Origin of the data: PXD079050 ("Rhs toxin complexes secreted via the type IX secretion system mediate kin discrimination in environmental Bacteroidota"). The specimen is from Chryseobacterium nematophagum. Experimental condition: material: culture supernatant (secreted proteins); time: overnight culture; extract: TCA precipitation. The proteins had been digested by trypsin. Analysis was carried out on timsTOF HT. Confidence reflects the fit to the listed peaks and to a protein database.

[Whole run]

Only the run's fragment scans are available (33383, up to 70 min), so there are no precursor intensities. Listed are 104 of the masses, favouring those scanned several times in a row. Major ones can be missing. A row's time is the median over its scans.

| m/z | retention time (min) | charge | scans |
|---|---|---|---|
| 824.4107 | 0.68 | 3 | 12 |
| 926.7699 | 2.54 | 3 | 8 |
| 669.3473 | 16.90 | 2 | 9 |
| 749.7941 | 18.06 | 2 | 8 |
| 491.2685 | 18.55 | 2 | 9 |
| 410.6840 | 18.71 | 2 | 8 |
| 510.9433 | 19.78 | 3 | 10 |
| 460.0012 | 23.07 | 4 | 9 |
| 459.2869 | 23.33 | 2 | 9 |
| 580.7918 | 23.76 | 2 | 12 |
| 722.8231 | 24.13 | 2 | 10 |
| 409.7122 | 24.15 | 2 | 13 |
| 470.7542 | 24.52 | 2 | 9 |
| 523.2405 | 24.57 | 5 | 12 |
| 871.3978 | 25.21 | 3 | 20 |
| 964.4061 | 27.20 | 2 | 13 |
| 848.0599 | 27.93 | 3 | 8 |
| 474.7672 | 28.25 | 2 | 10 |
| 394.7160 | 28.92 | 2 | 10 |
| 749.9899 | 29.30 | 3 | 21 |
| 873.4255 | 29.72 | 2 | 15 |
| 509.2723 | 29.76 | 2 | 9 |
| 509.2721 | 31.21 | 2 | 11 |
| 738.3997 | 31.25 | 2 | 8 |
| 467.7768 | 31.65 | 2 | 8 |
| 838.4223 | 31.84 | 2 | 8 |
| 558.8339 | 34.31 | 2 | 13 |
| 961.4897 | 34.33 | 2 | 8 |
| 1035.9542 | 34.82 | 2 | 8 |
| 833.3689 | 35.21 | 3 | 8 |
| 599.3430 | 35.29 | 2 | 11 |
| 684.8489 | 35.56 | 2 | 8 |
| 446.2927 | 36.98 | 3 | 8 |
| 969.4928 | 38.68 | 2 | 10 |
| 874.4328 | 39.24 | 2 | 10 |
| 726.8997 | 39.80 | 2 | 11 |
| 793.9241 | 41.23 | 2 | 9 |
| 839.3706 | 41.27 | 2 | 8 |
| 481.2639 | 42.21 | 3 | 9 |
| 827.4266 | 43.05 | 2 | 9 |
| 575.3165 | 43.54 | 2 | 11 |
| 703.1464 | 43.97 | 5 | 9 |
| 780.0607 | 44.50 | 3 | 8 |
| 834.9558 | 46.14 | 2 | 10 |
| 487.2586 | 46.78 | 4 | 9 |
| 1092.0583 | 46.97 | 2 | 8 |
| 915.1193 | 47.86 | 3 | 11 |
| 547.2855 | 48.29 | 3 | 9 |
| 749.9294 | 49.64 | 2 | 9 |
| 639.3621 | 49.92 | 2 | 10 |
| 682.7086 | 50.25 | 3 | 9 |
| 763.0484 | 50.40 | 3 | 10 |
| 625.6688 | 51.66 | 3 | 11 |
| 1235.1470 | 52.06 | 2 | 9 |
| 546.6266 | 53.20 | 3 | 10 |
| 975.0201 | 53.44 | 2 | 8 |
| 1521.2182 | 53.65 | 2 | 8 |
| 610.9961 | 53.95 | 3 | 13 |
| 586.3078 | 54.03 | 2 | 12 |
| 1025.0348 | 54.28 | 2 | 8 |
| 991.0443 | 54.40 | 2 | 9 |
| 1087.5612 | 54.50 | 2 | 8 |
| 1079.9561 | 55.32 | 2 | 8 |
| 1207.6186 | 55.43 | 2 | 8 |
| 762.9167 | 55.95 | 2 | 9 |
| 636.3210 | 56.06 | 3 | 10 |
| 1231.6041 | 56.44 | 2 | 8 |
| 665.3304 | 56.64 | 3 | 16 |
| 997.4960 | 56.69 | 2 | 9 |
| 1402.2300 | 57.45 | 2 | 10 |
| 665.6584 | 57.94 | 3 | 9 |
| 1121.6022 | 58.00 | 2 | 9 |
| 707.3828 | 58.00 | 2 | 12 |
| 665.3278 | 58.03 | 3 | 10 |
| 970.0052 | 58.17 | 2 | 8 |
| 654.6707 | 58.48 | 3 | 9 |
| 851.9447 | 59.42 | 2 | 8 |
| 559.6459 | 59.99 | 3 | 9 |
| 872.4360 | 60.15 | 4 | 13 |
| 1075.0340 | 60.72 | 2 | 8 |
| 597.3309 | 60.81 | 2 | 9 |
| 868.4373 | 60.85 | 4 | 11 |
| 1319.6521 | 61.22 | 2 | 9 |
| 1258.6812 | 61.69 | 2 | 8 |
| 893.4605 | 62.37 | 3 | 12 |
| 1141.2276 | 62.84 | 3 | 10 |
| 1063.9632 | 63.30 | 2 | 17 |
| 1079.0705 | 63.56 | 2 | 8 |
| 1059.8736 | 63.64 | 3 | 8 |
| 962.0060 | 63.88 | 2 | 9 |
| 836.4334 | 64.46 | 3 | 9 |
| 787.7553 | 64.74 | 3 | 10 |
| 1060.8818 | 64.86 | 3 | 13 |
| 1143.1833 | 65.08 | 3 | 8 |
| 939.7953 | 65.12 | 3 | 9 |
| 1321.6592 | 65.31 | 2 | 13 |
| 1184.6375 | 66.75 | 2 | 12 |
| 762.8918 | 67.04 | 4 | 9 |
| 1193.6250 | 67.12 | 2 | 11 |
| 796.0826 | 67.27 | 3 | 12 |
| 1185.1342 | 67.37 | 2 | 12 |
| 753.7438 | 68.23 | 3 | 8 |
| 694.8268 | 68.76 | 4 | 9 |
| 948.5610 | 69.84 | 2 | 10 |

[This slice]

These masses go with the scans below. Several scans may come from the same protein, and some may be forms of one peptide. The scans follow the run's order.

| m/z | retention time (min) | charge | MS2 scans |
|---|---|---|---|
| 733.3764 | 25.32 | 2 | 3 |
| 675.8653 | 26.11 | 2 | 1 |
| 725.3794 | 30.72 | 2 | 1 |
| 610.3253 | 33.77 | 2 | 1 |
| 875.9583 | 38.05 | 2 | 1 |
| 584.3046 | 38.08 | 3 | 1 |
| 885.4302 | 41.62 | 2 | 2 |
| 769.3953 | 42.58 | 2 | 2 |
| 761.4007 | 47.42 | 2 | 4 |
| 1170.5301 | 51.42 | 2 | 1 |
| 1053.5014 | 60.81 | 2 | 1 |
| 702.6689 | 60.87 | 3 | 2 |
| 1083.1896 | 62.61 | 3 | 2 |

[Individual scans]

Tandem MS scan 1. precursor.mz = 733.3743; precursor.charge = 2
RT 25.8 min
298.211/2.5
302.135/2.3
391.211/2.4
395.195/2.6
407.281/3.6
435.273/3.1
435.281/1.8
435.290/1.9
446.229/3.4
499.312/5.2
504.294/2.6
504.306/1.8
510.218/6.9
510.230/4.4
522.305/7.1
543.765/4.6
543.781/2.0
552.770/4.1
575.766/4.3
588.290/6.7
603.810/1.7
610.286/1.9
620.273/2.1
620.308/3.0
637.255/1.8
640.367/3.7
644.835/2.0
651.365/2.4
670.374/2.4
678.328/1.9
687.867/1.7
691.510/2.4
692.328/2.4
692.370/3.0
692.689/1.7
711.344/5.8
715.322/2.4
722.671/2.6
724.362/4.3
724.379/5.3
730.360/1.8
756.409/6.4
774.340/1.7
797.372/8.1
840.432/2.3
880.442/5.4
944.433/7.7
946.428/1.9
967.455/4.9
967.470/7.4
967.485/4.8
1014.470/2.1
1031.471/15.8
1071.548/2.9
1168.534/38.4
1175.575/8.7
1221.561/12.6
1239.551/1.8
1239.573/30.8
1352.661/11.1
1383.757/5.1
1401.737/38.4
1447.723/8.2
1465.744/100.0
What each peak is: 395.195 -> y3 | 510.218 -> y4 | 797.372 -> y7 | 944.433 -> y8 | 1031.471 -> y9 | 1168.534 -> y10 | 1239.573 -> y11 | 1352.661 -> y12 | 298.211 -> b3 | 435.273 -> b4 | 522.305 -> b5 | 756.409 -> b7 | 1071.548 -> b10 | 692.328 -> y6-18 | 880.442 -> y8-64 | 967.470 -> y9-64 | 575.766 -> y10-18^2+ | 1175.575 -> y11-64 | 1221.561 -> y11-18 | 504.294 -> b5-18 | 651.365 -> b6-18 | 724.362 -> p-18^2+ | 1465.744 -> p
Rank 1: IIAHSFSTVDM(ox)TK
Estimated confidence: 0.99
From: Peptidase M28 (D1632_03190, A0A3M7LE16)

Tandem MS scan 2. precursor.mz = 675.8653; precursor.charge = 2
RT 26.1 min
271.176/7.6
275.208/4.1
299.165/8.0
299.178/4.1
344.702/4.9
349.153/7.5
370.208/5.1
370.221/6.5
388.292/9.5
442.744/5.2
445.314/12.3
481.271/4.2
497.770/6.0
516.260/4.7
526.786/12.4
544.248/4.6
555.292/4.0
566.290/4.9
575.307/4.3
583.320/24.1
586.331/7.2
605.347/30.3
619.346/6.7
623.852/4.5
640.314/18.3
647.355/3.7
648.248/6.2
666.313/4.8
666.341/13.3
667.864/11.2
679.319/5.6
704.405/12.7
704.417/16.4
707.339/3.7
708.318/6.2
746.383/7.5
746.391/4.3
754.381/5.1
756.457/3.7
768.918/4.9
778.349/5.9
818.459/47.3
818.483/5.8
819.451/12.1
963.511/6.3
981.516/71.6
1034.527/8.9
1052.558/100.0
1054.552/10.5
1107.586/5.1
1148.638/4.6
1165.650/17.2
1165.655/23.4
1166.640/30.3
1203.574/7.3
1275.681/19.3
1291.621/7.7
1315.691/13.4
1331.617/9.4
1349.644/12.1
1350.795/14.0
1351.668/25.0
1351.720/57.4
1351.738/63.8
What each peak is: 275.208 -> y2 | 388.292 -> y3 | 445.314 -> y4 | 605.347 -> y5 | 704.417 -> y6 | 818.459 -> y7 | 981.516 -> y8 | 1052.558 -> y9 | 526.786 -> y9^2+ | 1165.650 -> y10 | 583.320 -> y10^2+ | 647.355 -> y11^2+ | 370.208 -> b4 | 746.383 -> b7 | 271.176 -> a3 | 349.153 -> AYN internal
Rank 1: GQIAYNVC(cam)GIKK
Estimated confidence: 0.99
From: Peptidase M28 (D1632_03190, A0A3M7LE16)

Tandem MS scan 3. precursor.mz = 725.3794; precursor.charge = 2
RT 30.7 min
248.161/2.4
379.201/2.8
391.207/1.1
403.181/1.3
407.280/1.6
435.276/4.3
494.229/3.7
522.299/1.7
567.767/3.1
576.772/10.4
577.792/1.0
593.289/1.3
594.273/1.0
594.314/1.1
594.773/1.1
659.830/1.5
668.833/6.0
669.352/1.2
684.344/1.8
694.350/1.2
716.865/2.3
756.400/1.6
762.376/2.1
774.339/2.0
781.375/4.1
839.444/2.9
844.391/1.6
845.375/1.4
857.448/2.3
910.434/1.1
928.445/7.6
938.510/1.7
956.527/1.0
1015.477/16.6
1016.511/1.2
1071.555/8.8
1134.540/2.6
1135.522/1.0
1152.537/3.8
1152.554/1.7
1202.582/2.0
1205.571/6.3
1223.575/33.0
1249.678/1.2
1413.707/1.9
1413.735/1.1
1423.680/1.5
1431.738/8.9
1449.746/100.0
Compared with scan 1, the neutral mass is about 15.99 Da lighter. Shared peaks include that scan's b4, b5, b7 and b10. Moved by the same mass: that scan's y3 to 379.201, y4 to 494.229, y7 to 781.375, y8 to 928.445, y9 to 1015.477.
What each peak is: 248.161 -> y2 | 379.201 -> y3 | 494.229 -> y4 | 593.289 -> y5 | 694.350 -> y6 | 781.375 -> y7 | 928.445 -> y8 | 1015.477 -> y9 | 1152.537 -> y10 | 576.772 -> y10^2+ | 1223.575 -> y11 | 668.833 -> y12^2+ | 435.276 -> b4 | 522.299 -> b5 | 756.400 -> b7 | 857.448 -> b8 | 956.527 -> b9 | 1071.555 -> b10 | 1202.582 -> b11 | 910.434 -> y8-18 | 1134.540 -> y10-18 | 1135.522 -> y10-17 | 567.767 -> y10-18^2+ | 1205.571 -> y11-18 | 659.830 -> y12-18^2+ | 839.444 -> b8-18 | 938.510 -> b9-18 | 407.280 -> a4 | 716.865 -> p-17^2+ | 1449.746 -> p | 403.181 -> STVD internal
Rank 1: IIAHSFSTVDMTK
Estimated confidence: 0.99
From: Peptidase M28 (D1632_03190, A0A3M7LE16)

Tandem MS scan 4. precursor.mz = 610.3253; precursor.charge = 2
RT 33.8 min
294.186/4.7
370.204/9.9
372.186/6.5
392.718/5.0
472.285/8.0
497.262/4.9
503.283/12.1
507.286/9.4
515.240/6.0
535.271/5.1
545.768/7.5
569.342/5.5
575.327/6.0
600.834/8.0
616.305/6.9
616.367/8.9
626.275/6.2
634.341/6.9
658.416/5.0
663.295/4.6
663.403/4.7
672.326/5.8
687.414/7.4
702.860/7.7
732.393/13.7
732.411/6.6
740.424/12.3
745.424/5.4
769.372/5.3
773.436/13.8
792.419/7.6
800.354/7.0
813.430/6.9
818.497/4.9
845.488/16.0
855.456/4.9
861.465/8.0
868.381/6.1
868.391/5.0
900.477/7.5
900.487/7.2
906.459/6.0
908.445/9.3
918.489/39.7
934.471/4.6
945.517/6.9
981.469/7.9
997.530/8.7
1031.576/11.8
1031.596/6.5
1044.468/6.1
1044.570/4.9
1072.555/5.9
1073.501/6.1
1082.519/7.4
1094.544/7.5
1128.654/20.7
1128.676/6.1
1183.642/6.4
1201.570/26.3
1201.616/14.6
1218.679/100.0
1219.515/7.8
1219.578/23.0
What each peak is: 503.283 -> y4 | 616.367 -> y5 | 861.465 -> y8 | 918.489 -> y9 | 1031.576 -> y10 | 372.186 -> y3-18 | 900.477 -> y9-18 | 507.286 -> y10-18^2+
Rank 1: GMLGSSAIIENK
Estimated confidence: 0.99
From: Peptidase M28 (D1632_03190, A0A3M7LE16)

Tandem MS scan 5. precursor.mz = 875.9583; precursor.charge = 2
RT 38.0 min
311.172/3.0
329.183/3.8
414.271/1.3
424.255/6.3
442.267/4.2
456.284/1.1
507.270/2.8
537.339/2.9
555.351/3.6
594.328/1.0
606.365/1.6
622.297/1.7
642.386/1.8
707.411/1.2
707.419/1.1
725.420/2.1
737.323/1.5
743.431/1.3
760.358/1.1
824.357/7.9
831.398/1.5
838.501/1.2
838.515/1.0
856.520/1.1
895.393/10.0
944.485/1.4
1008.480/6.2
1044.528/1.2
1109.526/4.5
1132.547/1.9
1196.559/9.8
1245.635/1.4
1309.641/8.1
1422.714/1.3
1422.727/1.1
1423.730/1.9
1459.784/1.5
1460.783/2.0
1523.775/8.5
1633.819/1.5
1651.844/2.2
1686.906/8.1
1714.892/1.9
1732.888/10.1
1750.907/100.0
What each peak is: 507.270 -> y4 | 622.297 -> y5 | 737.323 -> y6 | 824.357 -> y7 | 895.393 -> y8 | 1008.480 -> y9 | 1109.526 -> y10 | 1196.559 -> y11 | 1309.641 -> y12 | 1422.727 -> y13 | 1523.775 -> y14 | 1651.844 -> y15 | 329.183 -> b3 | 442.267 -> b4 | 555.351 -> b5 | 642.386 -> b6 | 743.431 -> b7 | 856.520 -> b8 | 760.358 -> y7-64 | 831.398 -> y8-64 | 944.485 -> y9-64 | 1459.784 -> y14-64 | 1633.819 -> y15-18 | 311.172 -> b3-18 | 424.255 -> b4-18 | 537.339 -> b5-18 | 725.420 -> b7-18 | 838.501 -> b8-18 | 414.271 -> a4 | 1750.907 -> p | 456.284 -> QTIL internal | 1460.783 -> y14-64 13C
Rank 1: VQTILSTLASDDM(ox)KGR
Estimated confidence: 0.99
From: Peptidase M28 (D1632_03190, A0A3M7LE16)

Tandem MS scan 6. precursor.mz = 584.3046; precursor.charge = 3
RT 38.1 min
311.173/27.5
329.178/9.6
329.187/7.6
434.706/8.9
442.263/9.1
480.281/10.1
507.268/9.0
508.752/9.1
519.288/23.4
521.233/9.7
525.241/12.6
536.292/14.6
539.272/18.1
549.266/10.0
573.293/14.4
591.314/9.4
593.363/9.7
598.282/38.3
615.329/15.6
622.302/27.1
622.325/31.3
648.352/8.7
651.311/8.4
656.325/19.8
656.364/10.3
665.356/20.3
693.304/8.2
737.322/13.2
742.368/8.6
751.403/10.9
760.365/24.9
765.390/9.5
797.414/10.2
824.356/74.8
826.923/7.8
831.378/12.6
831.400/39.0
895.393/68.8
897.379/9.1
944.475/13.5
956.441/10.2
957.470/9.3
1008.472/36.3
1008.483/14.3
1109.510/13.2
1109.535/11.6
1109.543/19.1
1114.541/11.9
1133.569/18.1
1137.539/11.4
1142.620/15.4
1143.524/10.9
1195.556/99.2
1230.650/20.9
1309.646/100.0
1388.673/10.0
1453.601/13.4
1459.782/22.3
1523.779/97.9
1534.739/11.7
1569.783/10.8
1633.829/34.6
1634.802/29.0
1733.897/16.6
Same neutral mass as scan 5, in a different charge state and at about the same time. Recurring here: that scan's y5, y6, y7, y8, y9, y10, y12 and y14.
What each peak is: 507.268 -> y4 | 622.302 -> y5 | 737.322 -> y6 | 824.356 -> y7 | 895.393 -> y8 | 1008.483 -> y9 | 1109.535 -> y10 | 1309.646 -> y12 | 1523.779 -> y14 | 329.178 -> b3 | 442.263 -> b4 | 831.400 -> y8-64 | 944.475 -> y9-64 | 1459.782 -> y14-64 | 1633.829 -> y15-18 | 1634.802 -> y15-17 | 311.173 -> b3-18
Rank 1: VQTILSTLASDDM(ox)KGR
Estimated confidence: 0.99
From: Peptidase M28 (D1632_03190, A0A3M7LE16)

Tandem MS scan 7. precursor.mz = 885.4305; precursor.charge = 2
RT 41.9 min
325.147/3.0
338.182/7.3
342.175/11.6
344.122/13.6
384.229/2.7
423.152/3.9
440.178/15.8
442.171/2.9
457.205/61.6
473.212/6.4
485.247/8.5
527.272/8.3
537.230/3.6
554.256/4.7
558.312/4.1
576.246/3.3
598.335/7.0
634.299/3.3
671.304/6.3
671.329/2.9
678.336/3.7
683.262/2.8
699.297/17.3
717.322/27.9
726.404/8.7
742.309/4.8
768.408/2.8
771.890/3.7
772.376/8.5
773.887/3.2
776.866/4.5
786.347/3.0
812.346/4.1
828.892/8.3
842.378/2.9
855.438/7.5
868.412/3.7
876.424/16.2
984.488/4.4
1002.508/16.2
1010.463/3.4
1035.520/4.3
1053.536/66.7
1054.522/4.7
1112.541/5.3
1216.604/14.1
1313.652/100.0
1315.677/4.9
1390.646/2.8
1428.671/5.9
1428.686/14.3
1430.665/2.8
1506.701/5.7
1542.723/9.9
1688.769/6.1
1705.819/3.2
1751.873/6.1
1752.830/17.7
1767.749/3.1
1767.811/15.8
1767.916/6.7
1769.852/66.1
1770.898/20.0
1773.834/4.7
What each peak is: 338.182 -> y2 | 485.247 -> y3 | 598.335 -> y4 | 855.438 -> y6 | 1053.536 -> y8 | 527.272 -> y8^2+ | 1216.604 -> y9 | 1313.652 -> y10 | 1428.686 -> y11 | 1542.723 -> y12 | 828.892 -> y13^2+ | 342.175 -> b3 | 457.205 -> b4 | 554.256 -> b5 | 717.322 -> b6 | 1035.520 -> y8-18 | 325.147 -> b3-17 | 440.178 -> b4-17 | 537.230 -> b5-17 | 876.424 -> p-18^2+ | 1769.852 -> p | 344.122 -> NND internal
Rank 1: INNDPYPTEQLFYR
Estimated confidence: 0.99
From: Peptidase M28 (D1632_03190, A0A3M7LE16)

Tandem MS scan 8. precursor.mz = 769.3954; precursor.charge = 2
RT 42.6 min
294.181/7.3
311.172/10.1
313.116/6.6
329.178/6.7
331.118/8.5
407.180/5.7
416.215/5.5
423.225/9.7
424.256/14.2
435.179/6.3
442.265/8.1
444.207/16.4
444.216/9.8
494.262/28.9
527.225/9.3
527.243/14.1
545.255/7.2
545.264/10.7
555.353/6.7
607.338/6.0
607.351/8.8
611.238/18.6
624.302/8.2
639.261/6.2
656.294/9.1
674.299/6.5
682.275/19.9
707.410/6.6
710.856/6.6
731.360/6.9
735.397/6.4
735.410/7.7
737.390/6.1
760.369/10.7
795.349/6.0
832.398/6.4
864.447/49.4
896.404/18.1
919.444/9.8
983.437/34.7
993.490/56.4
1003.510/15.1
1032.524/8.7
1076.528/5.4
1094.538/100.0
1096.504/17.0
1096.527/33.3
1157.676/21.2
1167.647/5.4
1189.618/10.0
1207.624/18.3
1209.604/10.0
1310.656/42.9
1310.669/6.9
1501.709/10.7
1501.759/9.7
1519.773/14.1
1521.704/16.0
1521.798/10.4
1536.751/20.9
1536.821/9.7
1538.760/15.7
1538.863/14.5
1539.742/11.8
Against scan 6, the neutral mass is about 213.12 Da lighter. Shared peaks include that scan's b3 and b4. Moved by the same mass: that scan's y7 to 611.238 (y5 here), y8 to 682.275 (y6 here), y9 to 795.349 (y7 here), y10 to 896.404 (y8 here), y12 to 1096.527 (y10 here).
What each peak is: 611.238 -> y5 | 682.275 -> y6 | 795.349 -> y7 | 896.404 -> y8 | 983.437 -> y9 | 1096.527 -> y10 | 1209.604 -> y11 | 1310.656 -> y12 | 329.178 -> b3 | 442.265 -> b4 | 555.353 -> b5 | 731.360 -> y7-64 | 919.444 -> y9-64 | 1032.524 -> y10-64 | 710.856 -> y13-18^2+ | 311.172 -> b3-18 | 424.256 -> b4-18 | 737.390 -> p-64^2+
Rank 1: VQTILSTLASDDM(ox)K
Estimated confidence: 0.99
From: Peptidase M28 (D1632_03190, A0A3M7LE16)

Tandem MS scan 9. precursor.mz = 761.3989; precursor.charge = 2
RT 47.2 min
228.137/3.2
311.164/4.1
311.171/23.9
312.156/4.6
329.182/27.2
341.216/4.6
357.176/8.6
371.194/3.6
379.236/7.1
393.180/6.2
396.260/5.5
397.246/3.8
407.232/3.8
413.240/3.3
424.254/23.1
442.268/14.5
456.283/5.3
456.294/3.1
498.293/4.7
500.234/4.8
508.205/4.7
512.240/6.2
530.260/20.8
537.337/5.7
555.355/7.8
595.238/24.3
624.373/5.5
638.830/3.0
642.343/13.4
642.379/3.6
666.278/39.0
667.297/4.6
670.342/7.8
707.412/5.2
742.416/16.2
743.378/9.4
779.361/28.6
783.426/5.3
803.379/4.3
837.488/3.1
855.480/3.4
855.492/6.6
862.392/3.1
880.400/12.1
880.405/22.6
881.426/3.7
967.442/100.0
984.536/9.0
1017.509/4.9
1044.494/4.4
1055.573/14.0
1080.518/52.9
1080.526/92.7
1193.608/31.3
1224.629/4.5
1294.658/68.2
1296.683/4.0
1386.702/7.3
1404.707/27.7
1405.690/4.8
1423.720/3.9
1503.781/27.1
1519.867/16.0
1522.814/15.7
Relative to scan 8, this peptide measures about 15.99 Da lighter. Recurring here: scan 8's b3, b4 and b5. Moved by the same mass: scan 8's y5 to 595.238, y6 to 666.278, y7 to 779.361, y8 to 880.405, y9 to 967.442.
What each peak is: 393.180 -> y3 | 508.205 -> y4 | 595.238 -> y5 | 666.278 -> y6 | 779.361 -> y7 | 880.405 -> y8 | 967.442 -> y9 | 1080.526 -> y10 | 1193.608 -> y11 | 1294.658 -> y12 | 228.137 -> b2 | 329.182 -> b3 | 442.268 -> b4 | 555.355 -> b5 | 642.379 -> b6 | 862.392 -> y8-18 | 638.830 -> y12-18^2+ | 1404.707 -> y13-18 | 1405.690 -> y13-17 | 311.171 -> b3-18 | 312.156 -> b3-17 | 424.254 -> b4-18 | 537.337 -> b5-18 | 624.373 -> b6-18 | 456.283 -> QTIL internal
Rank 1: VQTILSTLASDDMK
Estimated confidence: 0.99
From: Peptidase M28 (D1632_03190, A0A3M7LE16)

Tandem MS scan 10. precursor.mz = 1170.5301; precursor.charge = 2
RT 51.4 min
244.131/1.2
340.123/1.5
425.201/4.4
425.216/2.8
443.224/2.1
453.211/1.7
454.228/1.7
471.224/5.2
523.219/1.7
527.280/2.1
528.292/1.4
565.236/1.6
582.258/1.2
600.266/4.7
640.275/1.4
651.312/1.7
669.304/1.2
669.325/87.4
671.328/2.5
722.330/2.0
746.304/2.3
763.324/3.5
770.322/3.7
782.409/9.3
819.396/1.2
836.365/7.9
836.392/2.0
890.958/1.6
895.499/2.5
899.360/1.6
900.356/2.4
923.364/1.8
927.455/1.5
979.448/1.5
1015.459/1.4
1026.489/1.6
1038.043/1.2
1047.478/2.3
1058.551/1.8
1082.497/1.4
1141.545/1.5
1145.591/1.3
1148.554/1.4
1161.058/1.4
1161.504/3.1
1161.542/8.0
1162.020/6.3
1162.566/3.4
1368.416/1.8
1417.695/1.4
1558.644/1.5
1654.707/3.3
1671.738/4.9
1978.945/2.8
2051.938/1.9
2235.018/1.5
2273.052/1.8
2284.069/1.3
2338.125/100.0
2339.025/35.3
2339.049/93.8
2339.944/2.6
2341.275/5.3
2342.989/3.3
What each peak is: 425.201 -> y3 | 669.325 -> y5 | 782.409 -> y6 | 895.499 -> y7 | 1058.551 -> y8 | 1145.591 -> y9 | 1417.695 -> y12 | 471.224 -> b4 | 600.266 -> b5 | 763.324 -> b6 | 923.364 -> b7 | 1558.644 -> b13 | 1671.738 -> b14 | 651.312 -> y5-18 | 340.123 -> b3-18 | 453.211 -> b4-18 | 582.258 -> b5-18 | 746.304 -> b6-17 | 1654.707 -> b14-17 | 443.224 -> a4 | 1161.504 -> p-18^2+ | 1162.020 -> p-17^2+ | 523.219 -> PFDY internal
Rank 1: ENNLEYC(cam)TGNSYLIPFDYK
Estimated confidence: 0.99
From: Peptidase M28 (D1632_03190, A0A3M7LE16)

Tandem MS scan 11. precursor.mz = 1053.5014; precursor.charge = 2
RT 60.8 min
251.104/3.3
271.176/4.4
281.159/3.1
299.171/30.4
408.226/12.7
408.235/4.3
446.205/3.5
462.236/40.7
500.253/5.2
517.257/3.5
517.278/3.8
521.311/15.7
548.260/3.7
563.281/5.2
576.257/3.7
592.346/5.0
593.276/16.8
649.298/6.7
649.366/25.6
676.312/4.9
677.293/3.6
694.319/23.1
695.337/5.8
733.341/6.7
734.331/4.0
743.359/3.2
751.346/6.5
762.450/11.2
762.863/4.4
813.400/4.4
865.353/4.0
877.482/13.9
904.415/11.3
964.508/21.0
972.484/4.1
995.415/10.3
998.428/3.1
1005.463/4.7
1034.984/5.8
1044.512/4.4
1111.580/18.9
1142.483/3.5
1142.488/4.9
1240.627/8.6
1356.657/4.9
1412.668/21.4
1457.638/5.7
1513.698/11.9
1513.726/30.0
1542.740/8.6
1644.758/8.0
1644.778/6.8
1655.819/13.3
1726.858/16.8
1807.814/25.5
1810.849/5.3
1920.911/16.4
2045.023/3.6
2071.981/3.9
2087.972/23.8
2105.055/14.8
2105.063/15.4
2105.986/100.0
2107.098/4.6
What each peak is: 408.226 -> y3 | 521.311 -> y4 | 592.346 -> y5 | 649.366 -> y6 | 762.450 -> y7 | 877.482 -> y8 | 964.508 -> y9 | 1111.580 -> y10 | 1240.627 -> y11 | 1412.668 -> y13 | 1513.726 -> y14 | 1644.758 -> y15 | 1807.814 -> y16 | 904.415 -> y16^2+ | 1920.911 -> y17 | 299.171 -> b3 | 462.236 -> b4 | 593.276 -> b5 | 694.319 -> b6 | 751.346 -> b7 | 995.415 -> b9 | 1142.483 -> b10 | 1457.638 -> b13 | 281.159 -> b3-18 | 576.257 -> b5-17 | 676.312 -> b6-18 | 677.293 -> b6-17 | 733.341 -> b7-18 | 734.331 -> b7-17 | 271.176 -> a3 | 2105.986 -> p
Rank 1: NALYMTGDEFSDLGALFNK
Estimated confidence: 0.99
From: Peptidase M28 (D1632_03190, A0A3M7LE16)

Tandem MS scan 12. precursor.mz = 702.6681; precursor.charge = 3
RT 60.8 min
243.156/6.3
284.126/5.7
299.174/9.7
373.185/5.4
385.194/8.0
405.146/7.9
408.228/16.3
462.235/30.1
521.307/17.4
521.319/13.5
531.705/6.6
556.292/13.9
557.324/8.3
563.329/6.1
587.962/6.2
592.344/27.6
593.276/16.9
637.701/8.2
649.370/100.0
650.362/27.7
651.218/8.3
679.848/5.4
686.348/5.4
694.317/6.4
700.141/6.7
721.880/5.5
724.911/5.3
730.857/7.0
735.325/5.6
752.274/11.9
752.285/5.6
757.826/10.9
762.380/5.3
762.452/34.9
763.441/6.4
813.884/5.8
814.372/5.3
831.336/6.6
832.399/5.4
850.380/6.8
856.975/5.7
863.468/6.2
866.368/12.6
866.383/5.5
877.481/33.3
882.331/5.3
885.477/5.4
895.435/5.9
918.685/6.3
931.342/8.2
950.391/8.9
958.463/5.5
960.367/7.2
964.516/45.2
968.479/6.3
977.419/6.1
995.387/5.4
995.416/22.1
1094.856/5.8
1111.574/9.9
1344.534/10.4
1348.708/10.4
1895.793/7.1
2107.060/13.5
The same neutral mass as scan 11, at another charge and at about the same time. The peaks in common include scan 11's y3, y4, y5, y6, y7, y8, y9 and y10.
What each peak is: 408.228 -> y3 | 521.307 -> y4 | 592.344 -> y5 | 649.370 -> y6 | 762.452 -> y7 | 877.481 -> y8 | 964.516 -> y9 | 1111.574 -> y10 | 556.292 -> y10^2+ | 299.174 -> b3 | 462.235 -> b4 | 593.276 -> b5 | 694.317 -> b6 | 866.368 -> b8 | 995.416 -> b9 | 1344.534 -> b12 | 813.884 -> y15-18^2+ | 814.372 -> y15-17^2+ | 977.419 -> b9-18 | 405.146 -> MTGD internal
Rank 1: NALYMTGDEFSDLGALFNK
Estimated confidence: 0.99
From: Peptidase M28 (D1632_03190, A0A3M7LE16)

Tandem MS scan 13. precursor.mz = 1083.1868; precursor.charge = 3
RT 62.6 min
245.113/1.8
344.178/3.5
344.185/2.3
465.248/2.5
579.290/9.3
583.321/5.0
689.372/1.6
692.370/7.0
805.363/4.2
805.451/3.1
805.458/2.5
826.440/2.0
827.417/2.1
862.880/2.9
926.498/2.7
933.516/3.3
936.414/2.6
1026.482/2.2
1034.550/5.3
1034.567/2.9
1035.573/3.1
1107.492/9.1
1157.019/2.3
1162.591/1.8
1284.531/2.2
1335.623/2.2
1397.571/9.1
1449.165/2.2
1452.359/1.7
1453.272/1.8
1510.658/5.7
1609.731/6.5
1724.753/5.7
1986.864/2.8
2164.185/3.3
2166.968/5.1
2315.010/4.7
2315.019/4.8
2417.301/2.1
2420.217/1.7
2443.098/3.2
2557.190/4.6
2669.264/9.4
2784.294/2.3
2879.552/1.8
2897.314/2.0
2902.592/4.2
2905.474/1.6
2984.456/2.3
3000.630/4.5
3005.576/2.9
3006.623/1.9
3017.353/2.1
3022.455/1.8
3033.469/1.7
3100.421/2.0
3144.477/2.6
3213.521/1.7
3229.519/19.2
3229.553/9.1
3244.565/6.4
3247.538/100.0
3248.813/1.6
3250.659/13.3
What each peak is: 465.248 -> y4 | 579.290 -> y5 | 692.370 -> y6 | 805.458 -> y7 | 933.516 -> y8 | 1034.567 -> y9 | 1397.571 -> b12 | 1510.658 -> b13 | 1609.731 -> b14 | 805.363 -> b14^2+ | 1724.753 -> b15 | 862.880 -> b15^2+ | 936.414 -> b16^2+ | 1986.864 -> b17 | 1107.492 -> b19^2+ | 2315.019 -> b20 | 2443.098 -> b21 | 2669.264 -> b23 | 2897.314 -> b25 | 1449.165 -> b25^2+ | 3247.538 -> p | 1035.573 -> y9 13C
Rank 1: ATHYHNESDDINIVDFDNLTQIINNFGK
Estimated confidence: 0.90
From: Peptidase M28 (D1632_03190, A0A3M7LE16)

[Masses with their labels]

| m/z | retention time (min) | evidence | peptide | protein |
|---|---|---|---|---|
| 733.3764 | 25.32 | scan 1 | IIAHSFSTVDM(ox)TK | Peptidase M28 (A0A3M7LE16) |
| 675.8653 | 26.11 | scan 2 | GQIAYNVC(cam)GIKK | Peptidase M28 (A0A3M7LE16) |
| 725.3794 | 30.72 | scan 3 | IIAHSFSTVDMTK | Peptidase M28 (A0A3M7LE16) |
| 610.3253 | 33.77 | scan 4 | GMLGSSAIIENK | Peptidase M28 (A0A3M7LE16) |
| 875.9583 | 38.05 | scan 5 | VQTILSTLASDDM(ox)KGR | Peptidase M28 (A0A3M7LE16) |
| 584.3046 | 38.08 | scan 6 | VQTILSTLASDDM(ox)KGR | Peptidase M28 (A0A3M7LE16) |
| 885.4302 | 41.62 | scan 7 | INNDPYPTEQLFYR | Peptidase M28 (A0A3M7LE16) |
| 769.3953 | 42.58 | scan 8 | VQTILSTLASDDM(ox)K | Peptidase M28 (A0A3M7LE16) |
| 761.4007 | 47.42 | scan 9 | VQTILSTLASDDMK | Peptidase M28 (A0A3M7LE16) |
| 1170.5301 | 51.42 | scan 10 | ENNLEYC(cam)TGNSYLIPFDYK | Peptidase M28 (A0A3M7LE16) |
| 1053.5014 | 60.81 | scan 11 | NALYMTGDEFSDLGALFNK | Peptidase M28 (A0A3M7LE16) |
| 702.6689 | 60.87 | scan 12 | NALYMTGDEFSDLGALFNK | Peptidase M28 (A0A3M7LE16) |
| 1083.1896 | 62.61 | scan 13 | ATHYHNESDDINIVDFDNLTQIINNFGK | Peptidase M28 (A0A3M7LE16) |

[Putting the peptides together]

- Scans 1, 2, 3, 4, 5, 6, 7, 8, 9, 10, 11, 12 and 13: 9 peptides of Peptidase M28 (D1632_03190, A0A3M7LE16). These scans cover residues 29-44, 64-94, 161-172, 199-217, 225-238 and 249-289 of its 310 residues.